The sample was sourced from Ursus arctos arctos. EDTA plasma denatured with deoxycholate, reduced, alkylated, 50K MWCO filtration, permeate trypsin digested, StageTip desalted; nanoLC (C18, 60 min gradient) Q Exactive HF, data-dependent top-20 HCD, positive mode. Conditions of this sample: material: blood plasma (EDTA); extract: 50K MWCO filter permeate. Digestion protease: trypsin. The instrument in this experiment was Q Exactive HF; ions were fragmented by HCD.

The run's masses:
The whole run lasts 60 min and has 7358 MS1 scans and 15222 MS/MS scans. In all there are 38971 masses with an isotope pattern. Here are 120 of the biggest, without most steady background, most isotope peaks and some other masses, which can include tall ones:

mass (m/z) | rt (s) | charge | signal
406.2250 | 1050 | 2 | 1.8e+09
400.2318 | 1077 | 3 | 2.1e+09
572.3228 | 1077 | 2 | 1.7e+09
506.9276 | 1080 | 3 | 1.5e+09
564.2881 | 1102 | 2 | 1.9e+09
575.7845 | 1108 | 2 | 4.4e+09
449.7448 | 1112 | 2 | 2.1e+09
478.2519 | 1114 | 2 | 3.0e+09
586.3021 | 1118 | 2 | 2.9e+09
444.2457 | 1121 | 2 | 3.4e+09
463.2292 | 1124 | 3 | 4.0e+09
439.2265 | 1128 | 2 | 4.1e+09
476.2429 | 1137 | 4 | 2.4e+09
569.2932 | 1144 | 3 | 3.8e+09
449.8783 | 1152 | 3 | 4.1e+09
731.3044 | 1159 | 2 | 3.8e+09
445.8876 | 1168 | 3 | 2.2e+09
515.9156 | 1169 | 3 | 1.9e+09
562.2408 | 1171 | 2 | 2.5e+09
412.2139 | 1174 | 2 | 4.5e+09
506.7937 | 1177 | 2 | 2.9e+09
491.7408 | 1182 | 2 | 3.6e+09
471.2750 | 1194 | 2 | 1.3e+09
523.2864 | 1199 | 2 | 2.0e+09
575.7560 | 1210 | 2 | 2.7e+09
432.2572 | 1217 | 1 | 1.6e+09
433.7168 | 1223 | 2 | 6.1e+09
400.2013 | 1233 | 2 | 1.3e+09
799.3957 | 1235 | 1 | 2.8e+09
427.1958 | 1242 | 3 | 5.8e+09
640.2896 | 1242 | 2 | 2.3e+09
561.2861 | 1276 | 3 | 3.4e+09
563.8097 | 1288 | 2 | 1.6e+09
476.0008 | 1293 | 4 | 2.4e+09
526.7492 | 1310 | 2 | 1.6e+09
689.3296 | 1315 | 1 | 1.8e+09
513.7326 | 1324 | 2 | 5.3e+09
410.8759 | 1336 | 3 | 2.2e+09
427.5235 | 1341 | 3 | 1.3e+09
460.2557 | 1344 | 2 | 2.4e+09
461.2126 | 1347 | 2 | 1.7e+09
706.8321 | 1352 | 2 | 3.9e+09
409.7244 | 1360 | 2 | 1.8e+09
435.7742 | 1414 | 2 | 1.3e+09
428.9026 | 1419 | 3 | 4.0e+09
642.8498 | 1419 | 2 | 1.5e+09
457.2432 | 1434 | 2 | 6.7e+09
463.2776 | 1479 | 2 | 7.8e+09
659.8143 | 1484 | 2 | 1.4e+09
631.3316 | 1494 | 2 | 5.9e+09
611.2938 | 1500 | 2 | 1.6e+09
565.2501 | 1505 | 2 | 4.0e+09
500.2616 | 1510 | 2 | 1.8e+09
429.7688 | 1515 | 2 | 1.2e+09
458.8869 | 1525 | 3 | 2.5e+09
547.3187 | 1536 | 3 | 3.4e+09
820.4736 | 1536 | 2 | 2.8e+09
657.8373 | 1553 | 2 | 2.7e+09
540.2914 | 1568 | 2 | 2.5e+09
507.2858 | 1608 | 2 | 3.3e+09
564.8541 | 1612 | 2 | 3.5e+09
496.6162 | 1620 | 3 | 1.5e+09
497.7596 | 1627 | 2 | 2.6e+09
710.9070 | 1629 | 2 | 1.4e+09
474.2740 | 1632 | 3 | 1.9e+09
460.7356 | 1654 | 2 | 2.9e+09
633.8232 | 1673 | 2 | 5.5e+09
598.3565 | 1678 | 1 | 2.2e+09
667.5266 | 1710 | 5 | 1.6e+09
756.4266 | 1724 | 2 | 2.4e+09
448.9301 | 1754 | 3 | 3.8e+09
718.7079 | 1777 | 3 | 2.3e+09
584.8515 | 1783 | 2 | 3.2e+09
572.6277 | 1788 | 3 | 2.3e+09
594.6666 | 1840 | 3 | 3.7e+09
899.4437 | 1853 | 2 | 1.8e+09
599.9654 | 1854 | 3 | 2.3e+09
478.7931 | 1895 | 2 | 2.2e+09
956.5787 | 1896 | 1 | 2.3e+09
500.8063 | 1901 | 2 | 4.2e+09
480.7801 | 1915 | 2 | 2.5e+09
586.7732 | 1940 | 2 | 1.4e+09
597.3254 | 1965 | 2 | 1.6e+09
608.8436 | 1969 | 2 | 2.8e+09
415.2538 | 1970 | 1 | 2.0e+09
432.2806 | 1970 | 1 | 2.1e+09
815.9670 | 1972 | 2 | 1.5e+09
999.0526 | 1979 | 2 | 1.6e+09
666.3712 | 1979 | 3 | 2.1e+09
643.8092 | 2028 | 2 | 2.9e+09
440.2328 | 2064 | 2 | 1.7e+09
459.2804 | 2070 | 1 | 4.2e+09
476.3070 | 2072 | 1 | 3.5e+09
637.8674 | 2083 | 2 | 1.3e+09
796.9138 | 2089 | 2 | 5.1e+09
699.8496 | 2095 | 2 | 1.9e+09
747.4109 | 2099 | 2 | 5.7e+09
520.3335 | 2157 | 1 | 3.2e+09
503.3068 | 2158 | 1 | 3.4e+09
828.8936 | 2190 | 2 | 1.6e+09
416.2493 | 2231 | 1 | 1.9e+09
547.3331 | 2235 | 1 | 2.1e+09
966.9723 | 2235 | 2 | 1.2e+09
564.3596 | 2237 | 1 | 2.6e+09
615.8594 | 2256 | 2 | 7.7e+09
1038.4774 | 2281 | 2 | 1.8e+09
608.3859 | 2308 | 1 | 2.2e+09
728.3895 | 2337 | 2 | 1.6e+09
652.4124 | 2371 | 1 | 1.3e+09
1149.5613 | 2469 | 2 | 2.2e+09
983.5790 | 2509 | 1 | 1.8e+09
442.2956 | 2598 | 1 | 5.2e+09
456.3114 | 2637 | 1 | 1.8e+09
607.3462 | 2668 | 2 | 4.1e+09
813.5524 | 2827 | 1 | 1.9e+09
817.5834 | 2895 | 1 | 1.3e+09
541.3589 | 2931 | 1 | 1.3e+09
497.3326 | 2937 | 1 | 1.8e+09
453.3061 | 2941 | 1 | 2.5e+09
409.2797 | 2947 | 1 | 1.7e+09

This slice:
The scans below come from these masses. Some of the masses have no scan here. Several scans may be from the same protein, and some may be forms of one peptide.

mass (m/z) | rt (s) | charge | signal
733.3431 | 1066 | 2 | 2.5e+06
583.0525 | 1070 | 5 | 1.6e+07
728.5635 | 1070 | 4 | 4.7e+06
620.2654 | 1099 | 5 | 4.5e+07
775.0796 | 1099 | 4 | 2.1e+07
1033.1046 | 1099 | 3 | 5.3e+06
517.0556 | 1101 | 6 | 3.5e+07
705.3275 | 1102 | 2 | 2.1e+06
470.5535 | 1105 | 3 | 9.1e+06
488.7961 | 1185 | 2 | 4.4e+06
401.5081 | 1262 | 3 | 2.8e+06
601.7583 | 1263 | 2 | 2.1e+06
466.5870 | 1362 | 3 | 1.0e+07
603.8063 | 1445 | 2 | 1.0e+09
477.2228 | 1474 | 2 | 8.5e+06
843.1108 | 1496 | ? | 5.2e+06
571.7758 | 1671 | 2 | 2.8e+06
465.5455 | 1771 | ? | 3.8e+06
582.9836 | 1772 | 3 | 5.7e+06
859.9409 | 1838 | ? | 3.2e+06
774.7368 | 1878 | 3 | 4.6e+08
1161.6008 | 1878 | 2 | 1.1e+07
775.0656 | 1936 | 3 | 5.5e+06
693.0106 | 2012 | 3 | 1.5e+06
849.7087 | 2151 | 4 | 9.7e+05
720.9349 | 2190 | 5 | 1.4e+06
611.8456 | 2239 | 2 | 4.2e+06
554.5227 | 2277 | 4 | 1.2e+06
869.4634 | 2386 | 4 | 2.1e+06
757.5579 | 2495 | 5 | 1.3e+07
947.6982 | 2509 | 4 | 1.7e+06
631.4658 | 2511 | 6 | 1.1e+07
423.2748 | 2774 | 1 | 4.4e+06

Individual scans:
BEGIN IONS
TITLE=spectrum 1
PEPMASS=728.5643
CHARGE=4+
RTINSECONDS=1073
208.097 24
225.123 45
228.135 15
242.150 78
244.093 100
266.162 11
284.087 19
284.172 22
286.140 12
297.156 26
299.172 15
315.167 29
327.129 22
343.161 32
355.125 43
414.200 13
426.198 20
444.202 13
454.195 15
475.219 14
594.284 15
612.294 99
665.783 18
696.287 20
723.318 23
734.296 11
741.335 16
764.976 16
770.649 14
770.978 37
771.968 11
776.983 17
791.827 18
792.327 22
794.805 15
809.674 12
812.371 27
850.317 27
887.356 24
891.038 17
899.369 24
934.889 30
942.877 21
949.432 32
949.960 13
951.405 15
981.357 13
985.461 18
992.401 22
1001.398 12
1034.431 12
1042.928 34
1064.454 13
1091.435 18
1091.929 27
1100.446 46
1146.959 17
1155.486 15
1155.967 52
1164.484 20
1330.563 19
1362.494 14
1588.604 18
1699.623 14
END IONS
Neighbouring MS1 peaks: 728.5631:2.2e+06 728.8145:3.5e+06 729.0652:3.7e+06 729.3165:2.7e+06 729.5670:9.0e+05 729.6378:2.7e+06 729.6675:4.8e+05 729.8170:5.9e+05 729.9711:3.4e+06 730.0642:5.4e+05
Best match: LQGDAVQDTDASQHDHEDHAEPAC(cam)HK
How sure: 99%
Not ruled out: nothing close
Fragment assignments: b2-NH3+ (225.123); internal VQ (228.135); b2+ (242.150); internal QD (244.093); y2-H2O+ (266.162); y2+ (284.172); internal DAV (286.140); b3+ (299.172); internal VQD (343.161); b4+ (414.200); y3+ (444.202); y8++ (475.219); y5+ (612.294); y11++ (665.783); y6-H2O+ (723.318); y6+ (741.335); y13++ (791.827); y13++ iso1 (792.327); y21+++ (809.674); y7+ (812.371); y15++ (899.369); y16++ (934.889); y8+ (949.432); y17++ (992.401); y18++ (1042.928); y9+ (1064.454); y19-H2O++ (1091.435); y19-NH3++ (1091.929); y19++ (1100.446); y20-NH3++ (1155.967); y11+ (1330.563)

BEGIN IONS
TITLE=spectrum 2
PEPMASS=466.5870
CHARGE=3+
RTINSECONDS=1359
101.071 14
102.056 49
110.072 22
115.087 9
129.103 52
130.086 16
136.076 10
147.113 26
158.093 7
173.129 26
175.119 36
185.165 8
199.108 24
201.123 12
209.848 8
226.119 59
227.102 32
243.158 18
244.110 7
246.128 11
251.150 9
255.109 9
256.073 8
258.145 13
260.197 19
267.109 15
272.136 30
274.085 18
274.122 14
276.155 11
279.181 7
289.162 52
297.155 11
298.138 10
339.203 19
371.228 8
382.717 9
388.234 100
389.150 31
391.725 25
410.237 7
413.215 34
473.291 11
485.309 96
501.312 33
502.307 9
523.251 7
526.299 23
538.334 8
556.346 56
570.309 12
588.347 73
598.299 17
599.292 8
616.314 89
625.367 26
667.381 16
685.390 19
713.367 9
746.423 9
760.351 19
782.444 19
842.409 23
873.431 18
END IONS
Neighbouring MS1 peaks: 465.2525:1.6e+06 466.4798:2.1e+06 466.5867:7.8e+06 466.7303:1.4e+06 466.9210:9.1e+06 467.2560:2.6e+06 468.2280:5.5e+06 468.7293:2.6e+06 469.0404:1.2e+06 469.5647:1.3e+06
Best match: KVC(cam)LDPEAPQIK
How sure: 99%
Not ruled out: nothing close
Fragment assignments: immonium Q (101.071); immonium E (102.056); y1-H2O+ (129.103); y1-NH3+ (130.086); y1+ (147.113); y4++ (243.158); b4++ (251.150); y2+ (260.197); internal APQ (297.155); internal PEA (298.138); internal PQI (339.203); y3-NH3+ (371.228); y7-H2O++ (382.717); internal C(cam)LD (389.150); y7++ (391.725); y4+ (485.309); internal PEAPQ (523.251); y5+ (556.346); b5-H2O+ (598.299); b5-NH3+ (599.292); b5+ (616.314); y6-H2O+ (667.381); y6+ (685.390); b6+ (713.367); y7+ (782.444); b7+ (842.409)

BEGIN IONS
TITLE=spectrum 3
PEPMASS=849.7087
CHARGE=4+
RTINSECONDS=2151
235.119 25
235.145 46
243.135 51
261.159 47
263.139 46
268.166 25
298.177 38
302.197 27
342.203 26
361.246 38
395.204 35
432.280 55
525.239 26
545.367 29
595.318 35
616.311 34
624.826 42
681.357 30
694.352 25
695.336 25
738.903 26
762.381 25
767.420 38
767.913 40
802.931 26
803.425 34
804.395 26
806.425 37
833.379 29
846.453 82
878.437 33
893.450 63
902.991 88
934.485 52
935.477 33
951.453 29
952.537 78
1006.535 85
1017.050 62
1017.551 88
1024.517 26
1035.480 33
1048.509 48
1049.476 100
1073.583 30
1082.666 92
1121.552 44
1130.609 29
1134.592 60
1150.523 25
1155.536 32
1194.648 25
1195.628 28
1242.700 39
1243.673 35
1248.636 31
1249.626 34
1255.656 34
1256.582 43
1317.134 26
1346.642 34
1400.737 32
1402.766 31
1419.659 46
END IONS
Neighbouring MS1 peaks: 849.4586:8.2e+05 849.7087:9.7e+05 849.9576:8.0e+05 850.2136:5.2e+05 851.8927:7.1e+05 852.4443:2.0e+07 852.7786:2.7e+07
Best match: TVSGIHPSNIQNLEVLSAGPHC(cam)PNVQVIATLK picked at isotope +2
How sure: 99%
Not ruled out: nothing close
Fragment assignments: internal HP (235.119); internal LE (243.135); internal LEV (342.203); y3+ (361.246); internal SGIH (395.204); y4+ (432.280); y5+ (545.367); b6+ (595.318); b12-NH3++ (616.311); b12++ (624.826); b13++ (681.357); y13++ (738.903); y14++ (767.420); y15++ (802.931); y16++ (846.453); b9+ (893.450); y17++ (902.991); y18++ (952.537); b10+ (1006.535); y19++ (1017.050); y19++ iso1 (1017.551); y20++ (1073.583); y10+ (1082.666); y21++ (1130.609); b11+ (1134.592); y22++ (1194.648); y11+ (1242.700); b12+ (1248.636)

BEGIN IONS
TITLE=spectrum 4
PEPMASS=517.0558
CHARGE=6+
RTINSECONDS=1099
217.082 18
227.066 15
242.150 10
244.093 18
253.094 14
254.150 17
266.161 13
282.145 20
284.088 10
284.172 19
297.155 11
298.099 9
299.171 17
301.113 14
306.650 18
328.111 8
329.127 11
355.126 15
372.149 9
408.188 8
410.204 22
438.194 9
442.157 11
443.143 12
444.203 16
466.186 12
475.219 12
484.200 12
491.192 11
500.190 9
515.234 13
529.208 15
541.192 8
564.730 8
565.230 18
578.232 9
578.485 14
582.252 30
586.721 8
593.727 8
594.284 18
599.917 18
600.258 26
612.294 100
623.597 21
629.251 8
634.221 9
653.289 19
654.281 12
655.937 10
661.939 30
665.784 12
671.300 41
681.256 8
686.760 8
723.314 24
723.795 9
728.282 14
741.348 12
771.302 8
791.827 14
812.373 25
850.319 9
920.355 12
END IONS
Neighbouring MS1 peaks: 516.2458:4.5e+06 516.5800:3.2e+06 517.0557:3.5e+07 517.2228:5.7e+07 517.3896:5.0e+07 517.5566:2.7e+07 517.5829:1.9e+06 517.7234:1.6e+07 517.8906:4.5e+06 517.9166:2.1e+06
Compared with scan 1, the neutral mass is about 186.06 Da heavier. Recurring here: that scan's y2+, y3+, y5+, y7+, y8++, y11++ and y13++. Moved by the same mass: scan 1's b4+ to 600.258 (b6+ here).
Best match: EGLQGDAVQDTDASQHDHEDHAEPAC(cam)HK
How sure: 99%
Not ruled out: nothing close
Fragment assignments: internal DT (217.082); internal LQ (242.150); internal QD (244.093); internal HD (253.094); y2-H2O+ (266.161); b3-H2O+ (282.145); y2+ (284.172); internal C(cam)H (298.099); internal GLQ (299.171); internal QGD (301.113); y5++ (306.650); internal PAC(cam) (329.127); internal QGDA (372.149); b4-H2O+ (410.204); y3+ (444.203); internal PAC(cam)H (466.186); y8++ (475.219); y4+ (515.234); b6-H2O+ (582.252); y15+++ (599.917); b6+ (600.258); y5+ (612.294); y16+++ (623.597); b7-H2O+ (653.289); y17+++ (661.939); y11++ (665.784); b7+ (671.300); y13++ (791.827); y7+ (812.373)

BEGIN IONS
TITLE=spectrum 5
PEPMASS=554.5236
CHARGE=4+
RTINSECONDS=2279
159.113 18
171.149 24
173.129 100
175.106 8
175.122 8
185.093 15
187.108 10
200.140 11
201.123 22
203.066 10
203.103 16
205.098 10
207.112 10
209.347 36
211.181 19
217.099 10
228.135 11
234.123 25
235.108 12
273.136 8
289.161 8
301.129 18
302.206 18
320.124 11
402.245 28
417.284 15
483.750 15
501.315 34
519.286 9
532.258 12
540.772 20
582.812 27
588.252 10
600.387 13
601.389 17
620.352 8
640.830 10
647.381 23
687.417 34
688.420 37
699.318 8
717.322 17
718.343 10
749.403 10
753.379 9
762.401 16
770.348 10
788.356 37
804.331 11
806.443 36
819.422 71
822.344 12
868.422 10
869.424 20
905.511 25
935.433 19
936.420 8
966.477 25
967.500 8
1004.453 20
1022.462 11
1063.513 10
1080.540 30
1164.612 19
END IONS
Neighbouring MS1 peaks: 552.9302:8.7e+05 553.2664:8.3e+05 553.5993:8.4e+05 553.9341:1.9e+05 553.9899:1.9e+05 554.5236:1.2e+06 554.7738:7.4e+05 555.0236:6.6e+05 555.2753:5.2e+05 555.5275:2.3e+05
Best match: SLYHSEAFSINFGDTEAAKK
How sure: 99%
Not ruled out: nothing close
Fragment assignments: a2+ (173.129); internal AK (200.140); b2+ (201.123); internal FG (205.098); internal FS-CO (207.112); internal FS-H2O (217.099); internal IN (228.135); internal FS (235.108); internal YH-CO (273.136); internal YH (301.129); internal FGD (320.124); y4+ (417.284); y9++ (483.750); y10-NH3++ (532.258); y10++ (540.772); y12++ (640.830); y6+ (647.381); b6-H2O+ (699.318); b6+ (717.322); b13-H2O++ (718.343); y7+ (762.401); b7-H2O+ (770.348); b7+ (788.356); y8+ (819.422); b8+ (935.433); y9+ (966.477); b9-H2O+ (1004.453); b9+ (1022.462); y10-NH3+ (1063.513); y10+ (1080.540)
Likely also present: MSC(cam)AEDYLSVVLNR, 3+, precursor 552.93. Ions: y1+ (175.122); y2+ (289.161); y3+ (402.245); y4+ (501.315); y5+ (600.387); y6+ (687.417)

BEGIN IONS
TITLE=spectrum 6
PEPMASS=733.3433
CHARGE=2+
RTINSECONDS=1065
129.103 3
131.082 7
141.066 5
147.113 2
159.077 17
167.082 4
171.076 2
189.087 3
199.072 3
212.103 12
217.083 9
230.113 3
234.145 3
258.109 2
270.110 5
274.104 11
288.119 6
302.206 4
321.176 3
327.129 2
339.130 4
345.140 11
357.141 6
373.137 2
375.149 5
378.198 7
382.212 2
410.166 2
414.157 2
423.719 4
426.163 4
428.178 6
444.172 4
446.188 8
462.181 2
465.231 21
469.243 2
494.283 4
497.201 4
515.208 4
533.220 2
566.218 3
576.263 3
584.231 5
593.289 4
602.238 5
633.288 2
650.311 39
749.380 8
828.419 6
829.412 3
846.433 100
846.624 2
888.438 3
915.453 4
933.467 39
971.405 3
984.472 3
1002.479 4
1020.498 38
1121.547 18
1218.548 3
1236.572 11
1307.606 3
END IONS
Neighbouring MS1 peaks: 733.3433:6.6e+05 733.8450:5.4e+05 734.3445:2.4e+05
Best match: ASADTSSPVGQSGSSK
How sure: 99%
Not ruled out: nothing close
Fragment assignments: y1-H2O+ (129.103); a2+ (131.082); b2-H2O+ (141.066); y1+ (147.113); b2+ (159.077); internal TS-H2O (171.076); internal TS (189.087); internal DT-H2O (199.072); b3-H2O+ (212.103); internal DT (217.083); b3+ (230.113); y2+ (234.145); internal ADT-H2O (270.110); internal SAD (274.104); internal ADT (288.119); y3+ (321.176); b4-H2O+ (327.129); b4+ (345.140); internal SADT (375.149); y4+ (378.198); y9++ (423.719); b5-H2O+ (428.178); b5+ (446.188); y5+ (465.231); internal PVGQS (469.243); b6-H2O+ (515.208); b6+ (533.220); y6-NH3+ (576.263); y6+ (593.289); b7-H2O+ (602.238); y7-NH3+ (633.288); y7+ (650.311); y8+ (749.380); y9-H2O+ (828.419); y9-NH3+ (829.412); y9+ (846.433); y10-H2O+ (915.453); y10+ (933.467); y11-H2O+ (1002.479); y11+ (1020.498); y12+ (1121.547); y13+ (1236.572); y14+ (1307.606)

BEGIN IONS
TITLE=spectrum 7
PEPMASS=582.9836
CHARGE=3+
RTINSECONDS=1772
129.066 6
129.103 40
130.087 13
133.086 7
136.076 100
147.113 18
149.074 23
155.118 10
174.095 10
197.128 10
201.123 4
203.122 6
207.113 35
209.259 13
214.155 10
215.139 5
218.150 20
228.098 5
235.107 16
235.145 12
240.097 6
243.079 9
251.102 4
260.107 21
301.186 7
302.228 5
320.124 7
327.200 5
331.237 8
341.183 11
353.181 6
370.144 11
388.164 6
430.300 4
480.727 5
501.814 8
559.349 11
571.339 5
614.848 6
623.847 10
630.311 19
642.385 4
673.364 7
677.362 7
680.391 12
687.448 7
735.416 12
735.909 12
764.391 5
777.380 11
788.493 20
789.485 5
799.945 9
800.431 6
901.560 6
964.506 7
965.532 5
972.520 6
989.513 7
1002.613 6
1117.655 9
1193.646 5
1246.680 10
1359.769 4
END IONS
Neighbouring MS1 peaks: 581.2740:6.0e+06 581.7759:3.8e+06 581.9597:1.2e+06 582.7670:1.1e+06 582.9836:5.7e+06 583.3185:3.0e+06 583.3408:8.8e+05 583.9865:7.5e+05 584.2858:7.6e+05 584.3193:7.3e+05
Best match: MQQLEDTLTKEVLAK
How sure: 99%
Not ruled out: nothing close
Fragment assignments: y1-H2O+ (129.103); y1-NH3+ (130.087); y1+ (147.113); y2-NH3+ (201.123); y2+ (218.150); b2-NH3+ (243.079); b2+ (260.107); y3+ (331.237); b3+ (388.164); y4+ (430.300); y9++ (501.814); y5+ (559.349); y11-H2O++ (614.848); y11++ (623.847); y12++ (680.391); y6+ (687.448); y13-H2O++ (735.416); y13-NH3++ (735.909); y7+ (788.493); y14-NH3++ (799.945); y8+ (901.560); y9+ (1002.613); y10+ (1117.655); y11+ (1246.680); y12+ (1359.769)

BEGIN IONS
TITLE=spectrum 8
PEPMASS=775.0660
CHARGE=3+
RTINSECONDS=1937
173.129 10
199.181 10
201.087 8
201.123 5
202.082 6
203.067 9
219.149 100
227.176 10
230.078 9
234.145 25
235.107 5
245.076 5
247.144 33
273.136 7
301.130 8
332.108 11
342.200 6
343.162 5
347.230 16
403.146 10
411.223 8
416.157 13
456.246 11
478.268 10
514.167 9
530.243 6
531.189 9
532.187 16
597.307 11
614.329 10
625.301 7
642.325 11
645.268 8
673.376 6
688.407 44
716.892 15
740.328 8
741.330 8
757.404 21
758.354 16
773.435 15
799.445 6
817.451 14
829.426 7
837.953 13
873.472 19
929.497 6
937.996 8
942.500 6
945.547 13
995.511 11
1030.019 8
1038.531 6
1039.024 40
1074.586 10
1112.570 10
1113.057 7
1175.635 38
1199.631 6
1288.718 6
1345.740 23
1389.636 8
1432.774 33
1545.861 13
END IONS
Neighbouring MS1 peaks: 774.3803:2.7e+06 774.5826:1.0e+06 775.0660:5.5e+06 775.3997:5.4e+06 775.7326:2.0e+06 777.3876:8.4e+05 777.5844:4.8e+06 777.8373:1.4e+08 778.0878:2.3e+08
Best match: VFSN(deam)EAELSGITEKEPLMLSK
How sure: 98%
Not ruled out: nothing close
Fragment assignments: internal LS-CO (173.129); internal EA (201.087); internal LS (201.123); internal SN(deam) (203.067); a2+ (219.149); y2+ (234.145); internal FS (235.107); internal N(deam)E (245.076); b2+ (247.144); internal SN(deam)E (332.108); y3+ (347.230); internal SN(deam)EA (403.146); y4+ (478.268); y12++ (673.376); y6+ (688.407); y13++ (716.892); y14++ (773.435); y7-H2O+ (799.445); y7+ (817.451); y15++ (837.953); y16++ (873.472); y17++ (937.996); y8+ (945.547); y18++ (995.511); y19-H2O++ (1030.019); y19++ (1039.024); y9+ (1074.586); y10+ (1175.635); y11+ (1288.718); y12+ (1345.740); y13+ (1432.774); y14+ (1545.861)

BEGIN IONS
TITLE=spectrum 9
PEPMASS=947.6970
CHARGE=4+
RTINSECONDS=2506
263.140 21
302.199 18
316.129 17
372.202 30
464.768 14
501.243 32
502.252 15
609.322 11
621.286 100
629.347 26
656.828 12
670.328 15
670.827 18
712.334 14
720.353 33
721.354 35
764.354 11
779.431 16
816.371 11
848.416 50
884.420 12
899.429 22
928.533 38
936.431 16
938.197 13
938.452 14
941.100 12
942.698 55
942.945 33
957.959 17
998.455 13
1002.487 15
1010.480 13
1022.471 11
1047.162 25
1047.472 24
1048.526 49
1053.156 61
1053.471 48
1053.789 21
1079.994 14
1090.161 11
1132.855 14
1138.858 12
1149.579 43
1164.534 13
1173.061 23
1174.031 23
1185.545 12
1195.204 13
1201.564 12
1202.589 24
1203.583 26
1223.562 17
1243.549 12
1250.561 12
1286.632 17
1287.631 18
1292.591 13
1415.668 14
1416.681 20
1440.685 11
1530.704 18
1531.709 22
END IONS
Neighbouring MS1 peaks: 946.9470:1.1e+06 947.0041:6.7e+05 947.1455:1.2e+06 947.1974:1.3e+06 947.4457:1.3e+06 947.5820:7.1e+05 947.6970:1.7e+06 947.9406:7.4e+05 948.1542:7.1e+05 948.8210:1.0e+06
Best match: unidentified

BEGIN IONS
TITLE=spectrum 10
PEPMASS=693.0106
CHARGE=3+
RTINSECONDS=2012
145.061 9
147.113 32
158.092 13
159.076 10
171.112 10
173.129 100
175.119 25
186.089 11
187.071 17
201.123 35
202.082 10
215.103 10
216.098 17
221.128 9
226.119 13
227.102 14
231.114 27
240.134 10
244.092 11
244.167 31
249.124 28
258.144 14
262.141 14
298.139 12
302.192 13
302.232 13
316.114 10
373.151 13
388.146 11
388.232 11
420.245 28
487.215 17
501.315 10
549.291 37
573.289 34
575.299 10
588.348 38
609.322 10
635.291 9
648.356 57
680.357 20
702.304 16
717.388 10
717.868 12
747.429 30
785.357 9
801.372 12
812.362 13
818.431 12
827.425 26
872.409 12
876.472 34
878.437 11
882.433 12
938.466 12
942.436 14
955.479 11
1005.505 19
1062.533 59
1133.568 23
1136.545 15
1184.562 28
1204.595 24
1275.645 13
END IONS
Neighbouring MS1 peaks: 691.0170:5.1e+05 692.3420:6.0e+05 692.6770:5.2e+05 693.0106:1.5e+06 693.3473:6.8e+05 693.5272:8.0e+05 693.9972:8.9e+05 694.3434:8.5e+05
Best match: GSQDVSQVAAAGEEVVESSVK picked at isotope +1
How sure: 99%
Not ruled out: nothing close
Fragment assignments: b2+ (145.061); y1+ (147.113); internal GEE (316.114); b4+ (388.146); y4+ (420.245); b5+ (487.215); y5+ (549.291); y6+ (648.356); b7+ (702.304); y7+ (747.429); b8+ (801.372); b9+ (872.409); y8+ (876.472); y9+ (1005.505); y10+ (1062.533); y11+ (1133.568); y12+ (1204.595); y13+ (1275.645)

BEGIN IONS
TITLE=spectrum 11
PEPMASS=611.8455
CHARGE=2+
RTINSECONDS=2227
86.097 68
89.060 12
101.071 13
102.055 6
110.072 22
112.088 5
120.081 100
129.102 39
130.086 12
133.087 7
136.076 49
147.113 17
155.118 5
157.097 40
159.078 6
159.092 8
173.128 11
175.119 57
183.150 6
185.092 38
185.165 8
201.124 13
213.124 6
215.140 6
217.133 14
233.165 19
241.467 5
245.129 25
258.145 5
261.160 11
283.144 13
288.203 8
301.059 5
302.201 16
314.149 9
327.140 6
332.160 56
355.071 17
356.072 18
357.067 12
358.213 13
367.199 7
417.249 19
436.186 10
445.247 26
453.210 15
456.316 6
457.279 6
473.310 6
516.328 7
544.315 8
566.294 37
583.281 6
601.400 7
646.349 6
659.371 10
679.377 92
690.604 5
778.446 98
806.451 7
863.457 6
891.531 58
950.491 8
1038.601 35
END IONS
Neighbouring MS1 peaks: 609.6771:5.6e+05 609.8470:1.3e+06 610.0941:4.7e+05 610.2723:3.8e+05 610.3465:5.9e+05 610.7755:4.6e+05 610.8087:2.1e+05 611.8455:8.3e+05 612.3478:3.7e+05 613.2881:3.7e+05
Best match: SPFLVIIYDR
How sure: 99%
Not ruled out: nothing close
Fragment assignments: immonium L/I (86.097); immonium R-NH3 (112.088); immonium F (120.081); immonium Y (136.076); a2+ (157.097); y1+ (175.119); b2+ (185.092); internal PF-CO (217.133); internal FL-CO (233.165); internal PF (245.129); internal FL (261.160); b3-H2O+ (314.149); b3+ (332.160); internal PFL (358.213); a4+ (417.249); y3-NH3+ (436.186); b4+ (445.247); y3+ (453.210); internal PFLV (457.279); internal FLVI (473.310); b5+ (544.315); y4+ (566.294); y5+ (679.377); y6+ (778.446); y7+ (891.531); y8+ (1038.601)

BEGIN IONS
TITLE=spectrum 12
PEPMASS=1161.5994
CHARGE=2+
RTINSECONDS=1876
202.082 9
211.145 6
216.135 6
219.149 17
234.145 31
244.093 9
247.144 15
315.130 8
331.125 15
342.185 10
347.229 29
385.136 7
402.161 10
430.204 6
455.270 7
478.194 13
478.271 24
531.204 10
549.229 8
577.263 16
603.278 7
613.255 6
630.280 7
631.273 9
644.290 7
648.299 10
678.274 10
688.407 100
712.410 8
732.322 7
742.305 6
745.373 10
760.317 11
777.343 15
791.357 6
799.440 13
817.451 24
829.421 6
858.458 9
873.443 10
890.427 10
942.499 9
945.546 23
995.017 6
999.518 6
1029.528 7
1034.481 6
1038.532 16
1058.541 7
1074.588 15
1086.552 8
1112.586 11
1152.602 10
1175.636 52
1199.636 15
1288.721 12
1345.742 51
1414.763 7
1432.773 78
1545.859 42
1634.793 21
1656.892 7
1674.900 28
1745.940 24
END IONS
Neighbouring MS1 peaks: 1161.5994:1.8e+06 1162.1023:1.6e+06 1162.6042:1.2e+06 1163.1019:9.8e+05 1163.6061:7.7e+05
Relative to scan 8, this peptide measures about 0.99 Da lighter. Recurring here: scan 8's y7+, y8+, y9+, y10+, y11+, y12+, y13+ and y14+. Moved by the same mass, divided by the ion's charge: that scan's y18++ to 995.017, y19++ to 1038.532.
Best match: VFSNEAELSGITEKEPLMLSK
How sure: 99%
Not ruled out: nothing close
Fragment assignments: internal SN (202.082); internal PL (211.145); y2-H2O+ (216.135); a2+ (219.149); y2+ (234.145); internal NE (244.093); b2+ (247.144); internal NEA (315.130); internal SNE (331.125); internal PLM (342.185); y3+ (347.229); internal SNEA (402.161); internal PLML (455.270); internal FSNE (478.194); y4+ (478.271); b5+ (577.263); b6-NH3+ (631.273); b6+ (648.299); y6+ (688.407); b7-NH3+ (760.317); b7+ (777.343); y7-H2O+ (799.440); y7+ (817.451); b8+ (890.427); y8+ (945.546); y18++ (995.017); y19-H2O++ (1029.528); b10+ (1034.481); y19++ (1038.532); y9+ (1074.588); precursor-H2O++ (1152.602); y10+ (1175.636); y11+ (1288.721); y12+ (1345.742); y13-H2O+ (1414.763); y13+ (1432.773); y14+ (1545.859); b15+ (1634.793); y15-H2O+ (1656.892); y15+ (1674.900); y16+ (1745.940)

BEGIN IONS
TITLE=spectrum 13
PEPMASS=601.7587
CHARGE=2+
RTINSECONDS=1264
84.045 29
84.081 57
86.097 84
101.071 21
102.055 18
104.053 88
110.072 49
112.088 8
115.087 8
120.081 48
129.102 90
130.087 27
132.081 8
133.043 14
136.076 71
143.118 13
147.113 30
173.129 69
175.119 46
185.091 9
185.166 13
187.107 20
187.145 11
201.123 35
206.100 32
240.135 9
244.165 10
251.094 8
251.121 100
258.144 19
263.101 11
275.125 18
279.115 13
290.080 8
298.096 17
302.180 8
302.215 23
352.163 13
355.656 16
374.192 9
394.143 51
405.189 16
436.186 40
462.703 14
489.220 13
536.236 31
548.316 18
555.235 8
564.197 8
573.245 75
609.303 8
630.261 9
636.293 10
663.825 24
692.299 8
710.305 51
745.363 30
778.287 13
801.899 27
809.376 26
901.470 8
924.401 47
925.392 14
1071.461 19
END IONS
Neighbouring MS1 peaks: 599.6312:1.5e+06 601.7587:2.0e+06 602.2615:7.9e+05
Best match: MFDVHHC(cam)EK
How sure: 99%
Not ruled out: nothing close
Fragment assignments: immonium E-H2O (84.045); immonium K-NH3 (84.081); immonium E (102.055); immonium M (104.053); immonium H (110.072); immonium F (120.081); y1-H2O+ (129.102); y1-NH3+ (130.087); immonium C(cam) (133.043); y1+ (147.113); a2+ (251.121); y2-H2O+ (258.144); internal FD (263.101); internal HH (275.125); b2+ (279.115); internal C(cam)E (290.080); internal HC(cam) (298.096); internal DVH (352.163); y5++ (355.656); internal VHH (374.192); b3+ (394.143); y6++ (405.189); y3+ (436.186); y7++ (462.703); internal DVHH (489.220); y8++ (536.236); y4-H2O+ (555.235); internal HHC(cam)E (564.197); y4+ (573.245); y5-H2O+ (692.299); y5+ (710.305); y6+ (809.376); y7+ (924.401); y8+ (1071.461)

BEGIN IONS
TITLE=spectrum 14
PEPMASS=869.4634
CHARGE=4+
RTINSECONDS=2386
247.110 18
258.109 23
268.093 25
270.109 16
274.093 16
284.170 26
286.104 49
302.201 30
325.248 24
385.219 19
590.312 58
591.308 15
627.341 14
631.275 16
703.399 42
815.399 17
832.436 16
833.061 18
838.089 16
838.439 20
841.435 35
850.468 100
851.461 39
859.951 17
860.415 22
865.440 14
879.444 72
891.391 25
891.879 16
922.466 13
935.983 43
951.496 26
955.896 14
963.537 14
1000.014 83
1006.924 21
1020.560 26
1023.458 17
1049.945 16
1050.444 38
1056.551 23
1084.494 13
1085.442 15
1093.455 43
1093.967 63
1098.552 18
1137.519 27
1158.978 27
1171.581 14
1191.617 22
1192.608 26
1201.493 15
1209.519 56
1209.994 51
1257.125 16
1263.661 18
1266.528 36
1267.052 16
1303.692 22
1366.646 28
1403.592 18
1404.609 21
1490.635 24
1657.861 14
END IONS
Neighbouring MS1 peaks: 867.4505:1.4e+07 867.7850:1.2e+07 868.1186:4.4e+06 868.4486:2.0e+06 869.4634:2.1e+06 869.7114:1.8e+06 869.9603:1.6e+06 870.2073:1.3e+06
Best match: AFQQLLHTLNHPDNQLQLTAGNGLFISENIK
How sure: 90%
Not ruled out: nothing close
Fragment assignments: y5+ (590.312); y6+ (703.399); b14++ (815.399); b23+++ (838.089); y7+ (850.468); b15++ (879.444); b8-NH3+ (922.466); b16++ (935.983); y8+ (963.537); b17++ (1000.014); y9+ (1020.560); b18++ (1056.551); b19-NH3++ (1098.552); y11+ (1191.617); b11+ (1303.692)

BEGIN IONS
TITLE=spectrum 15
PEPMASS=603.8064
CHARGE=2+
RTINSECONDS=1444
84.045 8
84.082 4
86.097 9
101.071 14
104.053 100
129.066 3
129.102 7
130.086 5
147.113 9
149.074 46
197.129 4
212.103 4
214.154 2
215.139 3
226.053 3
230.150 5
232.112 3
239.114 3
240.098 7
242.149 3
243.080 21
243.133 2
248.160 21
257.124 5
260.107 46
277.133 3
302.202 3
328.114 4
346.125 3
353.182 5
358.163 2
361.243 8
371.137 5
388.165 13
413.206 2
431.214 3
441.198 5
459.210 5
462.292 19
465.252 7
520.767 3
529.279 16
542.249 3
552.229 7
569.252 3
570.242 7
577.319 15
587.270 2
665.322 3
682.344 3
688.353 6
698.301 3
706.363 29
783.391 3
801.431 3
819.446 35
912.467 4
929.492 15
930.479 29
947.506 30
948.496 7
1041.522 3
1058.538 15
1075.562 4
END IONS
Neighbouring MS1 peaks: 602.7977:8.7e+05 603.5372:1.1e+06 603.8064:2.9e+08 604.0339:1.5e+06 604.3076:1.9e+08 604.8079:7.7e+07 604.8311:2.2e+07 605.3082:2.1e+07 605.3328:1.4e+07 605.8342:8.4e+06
Against scan 7, the neutral mass is about 540.33 Da lighter. The peaks in common include scan 7's b2+, b3+ and y1+. Moved by the same mass: scan 7's y7+ to 248.160 (y2+ here), y9+ to 462.292 (y4+ here), y10+ to 577.319 (y5+ here), y11+ to 706.363 (y6+ here), y12+ to 819.446 (y7+ here).
Best match: MQQLEDTLTK
How sure: 99%
Not ruled out: nothing close
Fragment assignments: immonium E-H2O (84.045); immonium K-NH3 (84.082); immonium L/I (86.097); immonium Q (101.071); immonium M (104.053); y1-H2O+ (129.102); y1-NH3+ (130.086); y1+ (147.113); internal TL-H2O (197.129); internal QL-CO (214.154); internal TL (215.139); y2-H2O+ (230.150); a2+ (232.112); internal QL (242.149); b2-NH3+ (243.080); internal LE (243.133); y2+ (248.160); internal QQ (257.124); b2+ (260.107); internal EDT-H2O (328.114); internal EDT (346.125); internal LED (358.163); y3+ (361.243); b3-NH3+ (371.137); b3+ (388.165); internal DTLT (431.214); internal LEDT (459.210); y4+ (462.292); y8-H2O++ (465.252); y9-H2O++ (529.279); y5+ (577.319); y6-H2O+ (688.353); y6+ (706.363); y7-H2O+ (801.431); y7+ (819.446); y8-H2O+ (929.492); y8-NH3+ (930.479); y8+ (947.506); y9-NH3+ (1058.538); y9+ (1075.562)

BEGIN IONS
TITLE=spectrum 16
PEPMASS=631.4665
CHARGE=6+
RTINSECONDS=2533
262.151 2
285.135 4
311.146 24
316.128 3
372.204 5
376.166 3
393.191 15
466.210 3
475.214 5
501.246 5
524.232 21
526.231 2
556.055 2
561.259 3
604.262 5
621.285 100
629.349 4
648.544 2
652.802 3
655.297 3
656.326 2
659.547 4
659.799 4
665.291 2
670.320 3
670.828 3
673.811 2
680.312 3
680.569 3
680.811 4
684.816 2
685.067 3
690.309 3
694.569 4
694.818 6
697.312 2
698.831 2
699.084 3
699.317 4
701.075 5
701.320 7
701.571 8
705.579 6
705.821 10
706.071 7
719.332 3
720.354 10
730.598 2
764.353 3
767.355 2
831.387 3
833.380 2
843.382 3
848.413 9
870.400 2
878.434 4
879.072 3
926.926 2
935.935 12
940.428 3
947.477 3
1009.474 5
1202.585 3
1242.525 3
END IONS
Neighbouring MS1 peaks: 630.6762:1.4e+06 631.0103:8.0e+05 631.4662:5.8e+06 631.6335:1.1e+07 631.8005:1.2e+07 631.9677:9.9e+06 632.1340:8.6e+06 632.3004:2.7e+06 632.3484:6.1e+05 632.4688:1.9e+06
Best match: GKWEKPFEAEHTSVEDFHVDEHTTVQVPMMSR
How sure: 99%
Not ruled out: nothing close
Fragment assignments: y2+ (262.151); internal FH (285.135); y5++ (311.146); internal WE (316.128); b3+ (372.204); y3-NH3+ (376.166); y3+ (393.191); b4+ (501.246); y4+ (524.232); y5-NH3+ (604.262); y5+ (621.285); b11++ (670.320); b11++ iso1 (670.828); y6+ (720.354); y7-NH3+ (831.387); b21+++ (833.380); y7+ (848.413); b22+++ (879.072); b16-H2O++ (926.926); b16++ (935.935); y8+ (947.477); b17++ (1009.474); b10+ (1202.585)

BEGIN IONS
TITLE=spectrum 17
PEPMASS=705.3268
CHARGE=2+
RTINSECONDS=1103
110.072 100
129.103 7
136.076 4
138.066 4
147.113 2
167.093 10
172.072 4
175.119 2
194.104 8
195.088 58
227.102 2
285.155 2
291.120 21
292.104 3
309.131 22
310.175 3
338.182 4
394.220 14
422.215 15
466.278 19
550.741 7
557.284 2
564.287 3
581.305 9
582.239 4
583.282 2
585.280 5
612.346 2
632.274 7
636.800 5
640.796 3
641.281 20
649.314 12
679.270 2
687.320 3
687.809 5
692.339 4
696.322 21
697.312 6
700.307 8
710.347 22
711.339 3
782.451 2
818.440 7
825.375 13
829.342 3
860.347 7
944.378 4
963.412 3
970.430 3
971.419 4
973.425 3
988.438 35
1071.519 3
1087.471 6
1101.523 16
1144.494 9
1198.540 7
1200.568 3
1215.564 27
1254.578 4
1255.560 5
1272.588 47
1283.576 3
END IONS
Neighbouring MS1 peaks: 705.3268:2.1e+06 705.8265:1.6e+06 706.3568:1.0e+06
Best match: HGNIYDEDRYK
How sure: 99%
Not ruled out: nothing close
Fragment assignments: immonium H (110.072); y1-H2O+ (129.103); immonium Y (136.076); y1+ (147.113); a2+ (167.093); internal GN (172.072); b2+ (195.088); internal GNI (285.155); b3-H2O+ (291.120); b3-NH3+ (292.104); b3+ (309.131); y2+ (310.175); a4+ (394.220); b4+ (422.215); y3+ (466.278); b9++ (550.741); a5+ (557.284); y4+ (581.305); b5+ (585.280); b10++ (632.274); y10++ (636.800); y5-H2O+ (692.339); precursor-H2O++ (696.322); b6+ (700.307); y5+ (710.347); y6+ (825.375); b7+ (829.342); b8+ (944.378); y7-H2O+ (970.430); y7-NH3+ (971.419); y7+ (988.438); y8+ (1101.523); y9-NH3+ (1198.540); y9+ (1215.564); y10-H2O+ (1254.578); y10-NH3+ (1255.560); y10+ (1272.588)

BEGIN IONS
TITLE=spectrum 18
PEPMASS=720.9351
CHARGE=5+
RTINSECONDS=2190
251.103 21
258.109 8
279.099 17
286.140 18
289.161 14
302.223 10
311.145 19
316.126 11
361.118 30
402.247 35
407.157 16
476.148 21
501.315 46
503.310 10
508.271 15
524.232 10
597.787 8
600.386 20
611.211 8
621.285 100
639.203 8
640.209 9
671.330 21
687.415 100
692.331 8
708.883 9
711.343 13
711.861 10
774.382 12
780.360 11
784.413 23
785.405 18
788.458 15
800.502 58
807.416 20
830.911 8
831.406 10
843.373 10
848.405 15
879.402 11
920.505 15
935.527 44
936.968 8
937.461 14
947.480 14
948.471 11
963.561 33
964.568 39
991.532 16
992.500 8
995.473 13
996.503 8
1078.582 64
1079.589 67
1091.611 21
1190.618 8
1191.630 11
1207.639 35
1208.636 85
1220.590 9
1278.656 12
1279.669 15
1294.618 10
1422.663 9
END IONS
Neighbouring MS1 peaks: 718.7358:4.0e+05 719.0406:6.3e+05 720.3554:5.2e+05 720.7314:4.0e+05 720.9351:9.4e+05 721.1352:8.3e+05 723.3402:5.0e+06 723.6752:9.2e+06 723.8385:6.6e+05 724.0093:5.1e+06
Best match: WEKPFEAEHTSVEDFHVDEHTTVQVPMMSR picked at isotope +2
How sure: 60%
Not ruled out: none of these (40%)
Fragment assignments: y5++ (311.145); b2+ (316.126); y4+ (524.232); y5+ (621.285); b5-NH3+ (671.330); b14++ (843.373); y7+ (848.405); y8+ (947.480)

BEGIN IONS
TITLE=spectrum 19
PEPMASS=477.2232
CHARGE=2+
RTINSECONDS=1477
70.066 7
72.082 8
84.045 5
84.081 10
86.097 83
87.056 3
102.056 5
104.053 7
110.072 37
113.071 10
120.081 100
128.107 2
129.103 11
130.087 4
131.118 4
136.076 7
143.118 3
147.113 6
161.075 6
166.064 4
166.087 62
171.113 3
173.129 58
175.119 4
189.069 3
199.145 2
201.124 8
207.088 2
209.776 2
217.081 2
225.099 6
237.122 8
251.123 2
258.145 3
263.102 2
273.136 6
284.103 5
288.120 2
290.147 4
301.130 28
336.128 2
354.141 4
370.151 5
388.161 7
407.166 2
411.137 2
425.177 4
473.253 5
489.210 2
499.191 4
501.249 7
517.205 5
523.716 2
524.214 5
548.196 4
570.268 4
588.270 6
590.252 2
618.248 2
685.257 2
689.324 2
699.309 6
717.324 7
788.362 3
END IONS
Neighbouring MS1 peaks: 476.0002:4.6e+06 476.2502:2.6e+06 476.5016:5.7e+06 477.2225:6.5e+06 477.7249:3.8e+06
Compared with scan 5, the neutral mass is about 1261.63 Da lighter. Recurring here: scan 5's b2+, b6+ and b7+.
Best match: SLYHSEAF
How sure: 95%
Not ruled out: nothing close
Fragment assignments: immonium E-H2O (84.045); immonium L/I (86.097); immonium E (102.056); immonium H (110.072); immonium F (120.081); immonium Y (136.076); y1+ (166.087); a2+ (173.129); b2+ (201.124); internal HS-H2O (207.088); internal SE (217.081); internal HS (225.099); y2+ (237.122); b4++ (251.123); internal YH-CO (273.136); internal SEA (288.120); internal YH (301.130); internal HSE-H2O (336.128); internal HSE (354.141); internal YHS-H2O (370.151); internal YHS (388.161); internal HSEA (425.177); a4+ (473.253); b4+ (501.249); internal YHSE (517.205); b5-H2O+ (570.268); b5+ (588.270); y5+ (590.252); a6+ (689.324); b6-H2O+ (699.309); b6+ (717.324); b7+ (788.362)

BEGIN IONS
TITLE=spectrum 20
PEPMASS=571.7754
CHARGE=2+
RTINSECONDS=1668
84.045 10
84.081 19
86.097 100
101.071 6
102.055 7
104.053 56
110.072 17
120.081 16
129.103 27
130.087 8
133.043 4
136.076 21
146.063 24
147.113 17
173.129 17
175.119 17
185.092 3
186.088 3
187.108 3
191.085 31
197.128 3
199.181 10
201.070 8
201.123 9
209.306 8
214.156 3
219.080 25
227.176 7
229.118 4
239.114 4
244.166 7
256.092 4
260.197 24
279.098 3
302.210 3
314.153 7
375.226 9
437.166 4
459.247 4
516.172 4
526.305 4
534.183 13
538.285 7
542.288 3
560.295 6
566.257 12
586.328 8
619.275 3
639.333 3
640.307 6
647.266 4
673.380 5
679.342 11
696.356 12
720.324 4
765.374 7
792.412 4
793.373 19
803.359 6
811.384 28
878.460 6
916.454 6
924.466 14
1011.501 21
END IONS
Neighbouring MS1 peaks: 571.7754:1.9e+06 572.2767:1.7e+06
Best match: MSIS(fo)GTYDLK
How sure: 90%
Not ruled out: nothing close
Fragment assignments: immonium K-NH3 (84.081); immonium L/I (86.097); immonium M (104.053); y1-H2O+ (129.103); y1-NH3+ (130.087); immonium Y (136.076); y1+ (147.113); internal SI-CO (173.129); a2+ (191.085); b2-H2O+ (201.070); internal SI (201.123); b2+ (219.080); internal IS(fo) (229.118); y2+ (260.197); internal YD (279.098); b3-H2O+ (314.153); y3+ (375.226); internal S(fo)GTY (437.166); y4+ (538.285); y5+ (639.333); y6+ (696.356); y7-H2O+ (793.373); y7+ (811.384); y8+ (924.466); y9+ (1011.501)

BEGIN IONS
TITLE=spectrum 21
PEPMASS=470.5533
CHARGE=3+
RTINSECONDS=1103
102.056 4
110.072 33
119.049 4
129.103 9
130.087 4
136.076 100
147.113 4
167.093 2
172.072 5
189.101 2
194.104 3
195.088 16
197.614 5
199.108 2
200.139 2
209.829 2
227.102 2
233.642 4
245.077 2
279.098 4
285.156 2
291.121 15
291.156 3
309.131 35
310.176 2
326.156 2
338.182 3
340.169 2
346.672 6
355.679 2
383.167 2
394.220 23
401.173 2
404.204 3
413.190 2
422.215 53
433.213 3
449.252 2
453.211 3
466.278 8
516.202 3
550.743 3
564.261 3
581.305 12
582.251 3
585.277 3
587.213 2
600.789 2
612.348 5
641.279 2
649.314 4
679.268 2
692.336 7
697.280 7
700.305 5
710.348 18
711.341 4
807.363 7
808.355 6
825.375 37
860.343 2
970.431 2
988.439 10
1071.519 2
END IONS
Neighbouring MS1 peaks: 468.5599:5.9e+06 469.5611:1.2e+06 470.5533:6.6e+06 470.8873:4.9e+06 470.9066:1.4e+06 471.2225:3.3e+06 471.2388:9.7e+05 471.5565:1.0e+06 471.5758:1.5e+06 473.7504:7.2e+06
The same neutral mass as scan 17, in a different charge state and at about the same time. Shared peaks include that scan's b9++, y1+, y2+, y3+, y4+, y5+, y6+ and y7+.
Best match: HGNIYDEDRYK
How sure: 99%
Not ruled out: nothing close
Fragment assignments: immonium E (102.056); immonium H (110.072); y1-H2O+ (129.103); y1-NH3+ (130.087); immonium Y (136.076); y1+ (147.113); a2+ (167.093); internal GN (172.072); b2+ (195.088); y3++ (233.642); internal DE (245.077); internal YD (279.098); internal GNI (285.156); b3-H2O+ (291.121); y4++ (291.156); b3+ (309.131); y2+ (310.176); y5-H2O++ (346.672); y5++ (355.679); a4+ (394.220); b4-H2O+ (404.204); y6++ (413.190); b4+ (422.215); y3-NH3+ (449.252); y3+ (466.278); internal DEDR (516.202); b9++ (550.743); y4+ (581.305); b5+ (585.277); y5-H2O+ (692.336); b6+ (700.305); y5+ (710.348); y6-H2O+ (807.363); y6-NH3+ (808.355); y6+ (825.375); y7-H2O+ (970.431); y7+ (988.439)

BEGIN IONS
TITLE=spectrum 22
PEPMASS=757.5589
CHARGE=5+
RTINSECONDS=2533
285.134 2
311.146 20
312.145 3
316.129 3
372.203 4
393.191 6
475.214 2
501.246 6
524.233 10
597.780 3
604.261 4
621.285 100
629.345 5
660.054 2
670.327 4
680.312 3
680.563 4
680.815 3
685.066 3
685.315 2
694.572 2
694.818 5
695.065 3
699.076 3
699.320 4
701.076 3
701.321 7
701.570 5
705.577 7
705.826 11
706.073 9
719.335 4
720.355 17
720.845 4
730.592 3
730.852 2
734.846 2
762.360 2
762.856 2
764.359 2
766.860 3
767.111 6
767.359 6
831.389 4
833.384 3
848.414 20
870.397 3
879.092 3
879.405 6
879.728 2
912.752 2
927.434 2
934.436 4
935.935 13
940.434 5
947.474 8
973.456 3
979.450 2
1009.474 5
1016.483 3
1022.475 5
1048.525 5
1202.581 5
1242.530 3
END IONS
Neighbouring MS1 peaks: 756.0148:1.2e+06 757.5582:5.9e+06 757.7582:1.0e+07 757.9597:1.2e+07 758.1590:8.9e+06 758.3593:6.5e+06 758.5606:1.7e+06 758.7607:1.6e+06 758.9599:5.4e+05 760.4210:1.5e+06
Same neutral mass as scan 16, in a different charge state and at about the same time. Recurring here: that scan's b21+++, y3+, y4+, y5+, y5++, y6+, y7+ and y8+.
Best match: GKWEKPFEAEHTSVEDFHVDEHTTVQVPMMSR
How sure: 99%
Not ruled out: nothing close
Fragment assignments: internal FH (285.134); y5++ (311.146); internal WE (316.129); b3+ (372.203); y3+ (393.191); b4+ (501.246); y4+ (524.233); y5-NH3+ (604.261); y5+ (621.285); b5+ (629.345); b11++ (670.327); y6+ (720.355); b12++ (720.845); b13++ (764.359); y7-NH3+ (831.389); b21+++ (833.384); y7+ (848.414); b23+++ (912.752); b16-NH3++ (927.434); b16++ (935.935); y8+ (947.474); b25+++ (979.450); b17++ (1009.474); y9+ (1048.525); b10+ (1202.581)

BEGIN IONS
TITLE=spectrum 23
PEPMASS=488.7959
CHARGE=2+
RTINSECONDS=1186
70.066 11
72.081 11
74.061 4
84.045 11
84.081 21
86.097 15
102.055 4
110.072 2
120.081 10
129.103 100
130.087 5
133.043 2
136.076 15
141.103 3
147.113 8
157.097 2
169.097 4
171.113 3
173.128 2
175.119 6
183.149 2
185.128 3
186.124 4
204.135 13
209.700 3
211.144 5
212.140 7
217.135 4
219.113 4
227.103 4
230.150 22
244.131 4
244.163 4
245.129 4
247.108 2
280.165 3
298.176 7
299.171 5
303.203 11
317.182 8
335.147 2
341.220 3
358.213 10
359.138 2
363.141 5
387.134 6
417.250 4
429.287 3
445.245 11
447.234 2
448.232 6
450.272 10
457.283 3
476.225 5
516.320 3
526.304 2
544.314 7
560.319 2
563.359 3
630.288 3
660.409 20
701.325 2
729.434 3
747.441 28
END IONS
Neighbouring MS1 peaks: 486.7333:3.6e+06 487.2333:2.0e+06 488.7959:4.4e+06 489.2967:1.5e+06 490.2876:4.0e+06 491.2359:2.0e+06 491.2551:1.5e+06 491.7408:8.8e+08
Best match: TKSPLFVGK
How sure: 99%
Not ruled out: nothing close
Fragment assignments: immonium P (70.066); immonium V (72.081); a1+ (74.061); immonium K-NH3 (84.081); immonium L/I (86.097); immonium F (120.081); y1-H2O+ (129.103); y1-NH3+ (130.087); y1+ (147.113); y2-H2O+ (186.124); y2+ (204.135); b2-H2O+ (212.140); b2+ (230.150); internal SPL-H2O (280.165); internal SPL (298.176); b3-H2O+ (299.171); y3+ (303.203); b3+ (317.182); internal PLF (358.213); internal LFVG (417.250); internal SPLF (445.245); y4+ (450.272); internal PLFV (457.283); y5+ (563.359); y6+ (660.409); y7-H2O+ (729.434); y7+ (747.441)

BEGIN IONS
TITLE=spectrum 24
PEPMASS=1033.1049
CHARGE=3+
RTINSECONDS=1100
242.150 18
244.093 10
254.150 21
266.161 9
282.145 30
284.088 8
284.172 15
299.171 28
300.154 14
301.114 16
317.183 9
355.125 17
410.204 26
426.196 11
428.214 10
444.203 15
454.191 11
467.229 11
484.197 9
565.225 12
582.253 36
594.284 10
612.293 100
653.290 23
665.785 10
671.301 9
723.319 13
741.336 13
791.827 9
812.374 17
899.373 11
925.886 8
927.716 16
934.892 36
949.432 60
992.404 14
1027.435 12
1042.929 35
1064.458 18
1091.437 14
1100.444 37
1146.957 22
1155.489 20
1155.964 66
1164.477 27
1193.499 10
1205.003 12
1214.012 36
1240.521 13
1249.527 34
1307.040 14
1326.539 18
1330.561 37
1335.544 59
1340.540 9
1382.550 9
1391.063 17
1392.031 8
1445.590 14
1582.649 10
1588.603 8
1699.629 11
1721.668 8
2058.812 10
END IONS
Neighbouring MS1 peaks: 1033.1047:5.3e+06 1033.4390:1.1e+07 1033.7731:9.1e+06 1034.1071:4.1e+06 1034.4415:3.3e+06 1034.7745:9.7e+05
Same neutral mass as scan 4, in a different charge state and at about the same time. Shared peaks include that scan's b7+, y2+, y3+, y5+, y7+, y11++ and y13++.
Best match: EGLQGDAVQDTDASQHDHEDHAEPAC(cam)HK
How sure: 99%
Not ruled out: nothing close
Fragment assignments: internal LQ (242.150); internal QD (244.093); y2-H2O+ (266.161); b3-H2O+ (282.145); y2+ (284.172); internal GLQ (299.171); b3+ (300.154); internal QGD (301.114); b4-H2O+ (410.204); b4+ (428.214); y3+ (444.203); b5-H2O+ (467.229); b6-H2O+ (582.253); y5+ (612.293); b7-H2O+ (653.290); y11++ (665.785); b7+ (671.301); y6-H2O+ (723.319); y6+ (741.336); y13++ (791.827); y7+ (812.374); y15++ (899.373); y16-H2O++ (925.886); y16++ (934.892); y8+ (949.432); y17++ (992.404); precursor-NH3+++ (1027.435); y18++ (1042.929); y9+ (1064.458); y19-H2O++ (1091.437); y19++ (1100.444); y20-NH3++ (1155.964); y20++ (1164.477); y10+ (1193.499); y21-H2O++ (1205.003); y21++ (1214.012); y22-H2O++ (1240.521); y22++ (1249.527); y23++ (1307.040); y24-H2O++ (1326.539); y11+ (1330.561); y24++ (1335.544); y25-NH3++ (1391.063); y12+ (1445.590); y13+ (1582.649)

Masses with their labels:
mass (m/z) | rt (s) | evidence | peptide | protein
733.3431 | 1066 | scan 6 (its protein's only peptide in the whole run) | ASADTSSPVGQSGSSK | PIGR (rests on one peptide)
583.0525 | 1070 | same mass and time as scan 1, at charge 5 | LQGDAVQDTDASQHDHEDHAEPAC(cam)HK | Alpha-1-antitrypsin (A0A384CND2)
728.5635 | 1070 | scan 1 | LQGDAVQDTDASQHDHEDHAEPAC(cam)HK | Alpha-1-antitrypsin (A0A384CND2)
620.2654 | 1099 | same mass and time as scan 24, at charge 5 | EGLQGDAVQDTDASQHDHEDHAEPAC(cam)HK | Alpha-1-antitrypsin (A0A384CND2)
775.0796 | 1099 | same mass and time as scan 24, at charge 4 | EGLQGDAVQDTDASQHDHEDHAEPAC(cam)HK | Alpha-1-antitrypsin (A0A384CND2)
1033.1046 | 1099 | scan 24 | EGLQGDAVQDTDASQHDHEDHAEPAC(cam)HK | Alpha-1-antitrypsin (A0A384CND2)
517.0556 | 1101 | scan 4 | EGLQGDAVQDTDASQHDHEDHAEPAC(cam)HK | Alpha-1-antitrypsin (A0A384CND2)
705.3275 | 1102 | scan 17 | HGNIYDEDRYK | Sushi domain-containing protein (A0A452V4K9)
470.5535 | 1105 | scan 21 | HGNIYDEDRYK | Sushi domain-containing protein (A0A452V4K9)
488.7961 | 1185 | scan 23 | TKSPLFVGK | Alpha-1-antitrypsin (A0A384CND2)
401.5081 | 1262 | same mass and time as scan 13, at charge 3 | MFDVHHC(cam)EK | Alpha-1-antitrypsin (A0A384CND2)
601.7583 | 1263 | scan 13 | MFDVHHC(cam)EK | Alpha-1-antitrypsin (A0A384CND2)
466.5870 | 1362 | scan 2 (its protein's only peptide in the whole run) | KVC(cam)LDPEAPQIK | PPBP (rests on one peptide)
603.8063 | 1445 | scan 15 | MQQLEDTLTK | Alpha-1-antitrypsin (A0A384CND2)
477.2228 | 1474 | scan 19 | SLYHSEAF | Alpha-1-antitrypsin (A0A384CND2)
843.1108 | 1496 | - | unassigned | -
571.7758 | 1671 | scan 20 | MSIS(fo)GTYDLK | Alpha-1-antitrypsin (A0A384CND2)
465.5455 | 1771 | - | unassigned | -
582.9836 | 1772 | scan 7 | MQQLEDTLTKEVLAK | Alpha-1-antitrypsin (A0A384CND2)
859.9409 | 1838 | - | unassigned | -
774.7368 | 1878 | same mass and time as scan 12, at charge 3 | VFSNEAELSGITEKEPLMLSK | Alpha-1-antitrypsin (A0A384CND2)
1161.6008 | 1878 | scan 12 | VFSNEAELSGITEKEPLMLSK | Alpha-1-antitrypsin (A0A384CND2)
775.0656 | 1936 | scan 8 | VFSN(deam)EAELSGITEKEPLMLSK | Alpha-1-antitrypsin (A0A384CND2)
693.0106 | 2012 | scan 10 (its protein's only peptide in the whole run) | GSQDVSQVAAAGEEVVESSVK picked at isotope +1 | PIGR (rests on one peptide)
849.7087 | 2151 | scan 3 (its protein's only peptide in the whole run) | TVSGIHPSNIQNLEVLSAGPHC(cam)PNVQVIATLK picked at isotope +2 | PPBP (rests on one peptide)
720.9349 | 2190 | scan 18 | WEKPFEAEHTSVEDFHVDEHTTVQVPMMSR picked at isotope +2 (uncertain) | Alpha-1-antitrypsin (A0A384CND2), if the peptide is right
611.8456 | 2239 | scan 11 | SPFLVIIYDR | Alpha-1-antitrypsin (A0A384CND2)
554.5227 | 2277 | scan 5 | SLYHSEAFSINFGDTEAAKK | Alpha-1-antitrypsin (A0A384CND2)
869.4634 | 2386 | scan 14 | AFQQLLHTLNHPDNQLQLTAGNGLFISENIK | Alpha-1-antitrypsin (A0A384CND2)
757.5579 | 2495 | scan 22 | GKWEKPFEAEHTSVEDFHVDEHTTVQVPMMSR | Alpha-1-antitrypsin (A0A384CND2)
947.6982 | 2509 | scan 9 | unassigned | -
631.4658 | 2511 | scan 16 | GKWEKPFEAEHTSVEDFHVDEHTTVQVPMMSR | Alpha-1-antitrypsin (A0A384CND2)
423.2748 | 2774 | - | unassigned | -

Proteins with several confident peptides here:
- Scans 1, 4, 5, 7, 8, 11, 12, 13, 14, 15, 16, 19, 20, 22, 23 and 24: 13 peptides of Alpha-1-antitrypsin (LOC103669781, A0A384CND2, Ursus maritimus). These scans cover residues 25-52, 122-152, 163-182, 219-250, 253-261, 287-301, 318-327, 338-358, 395-404 and 406-414 of its 421 residues. Scan 18 may belong here too.
- Scans 2 and 3: 2 peptides of C-X-C motif chemokine (PPBP, A0A452RSC7, Ursus americanus). These scans cover residues 68-99 and 103-114 of its 128 residues.
- Scans 6 and 10: 2 peptides of Polymeric immunoglobulin receptor (PIGR, A0A452VNG5, Ursus maritimus). These scans cover residues 567-587 and 620-635 of its 761 residues.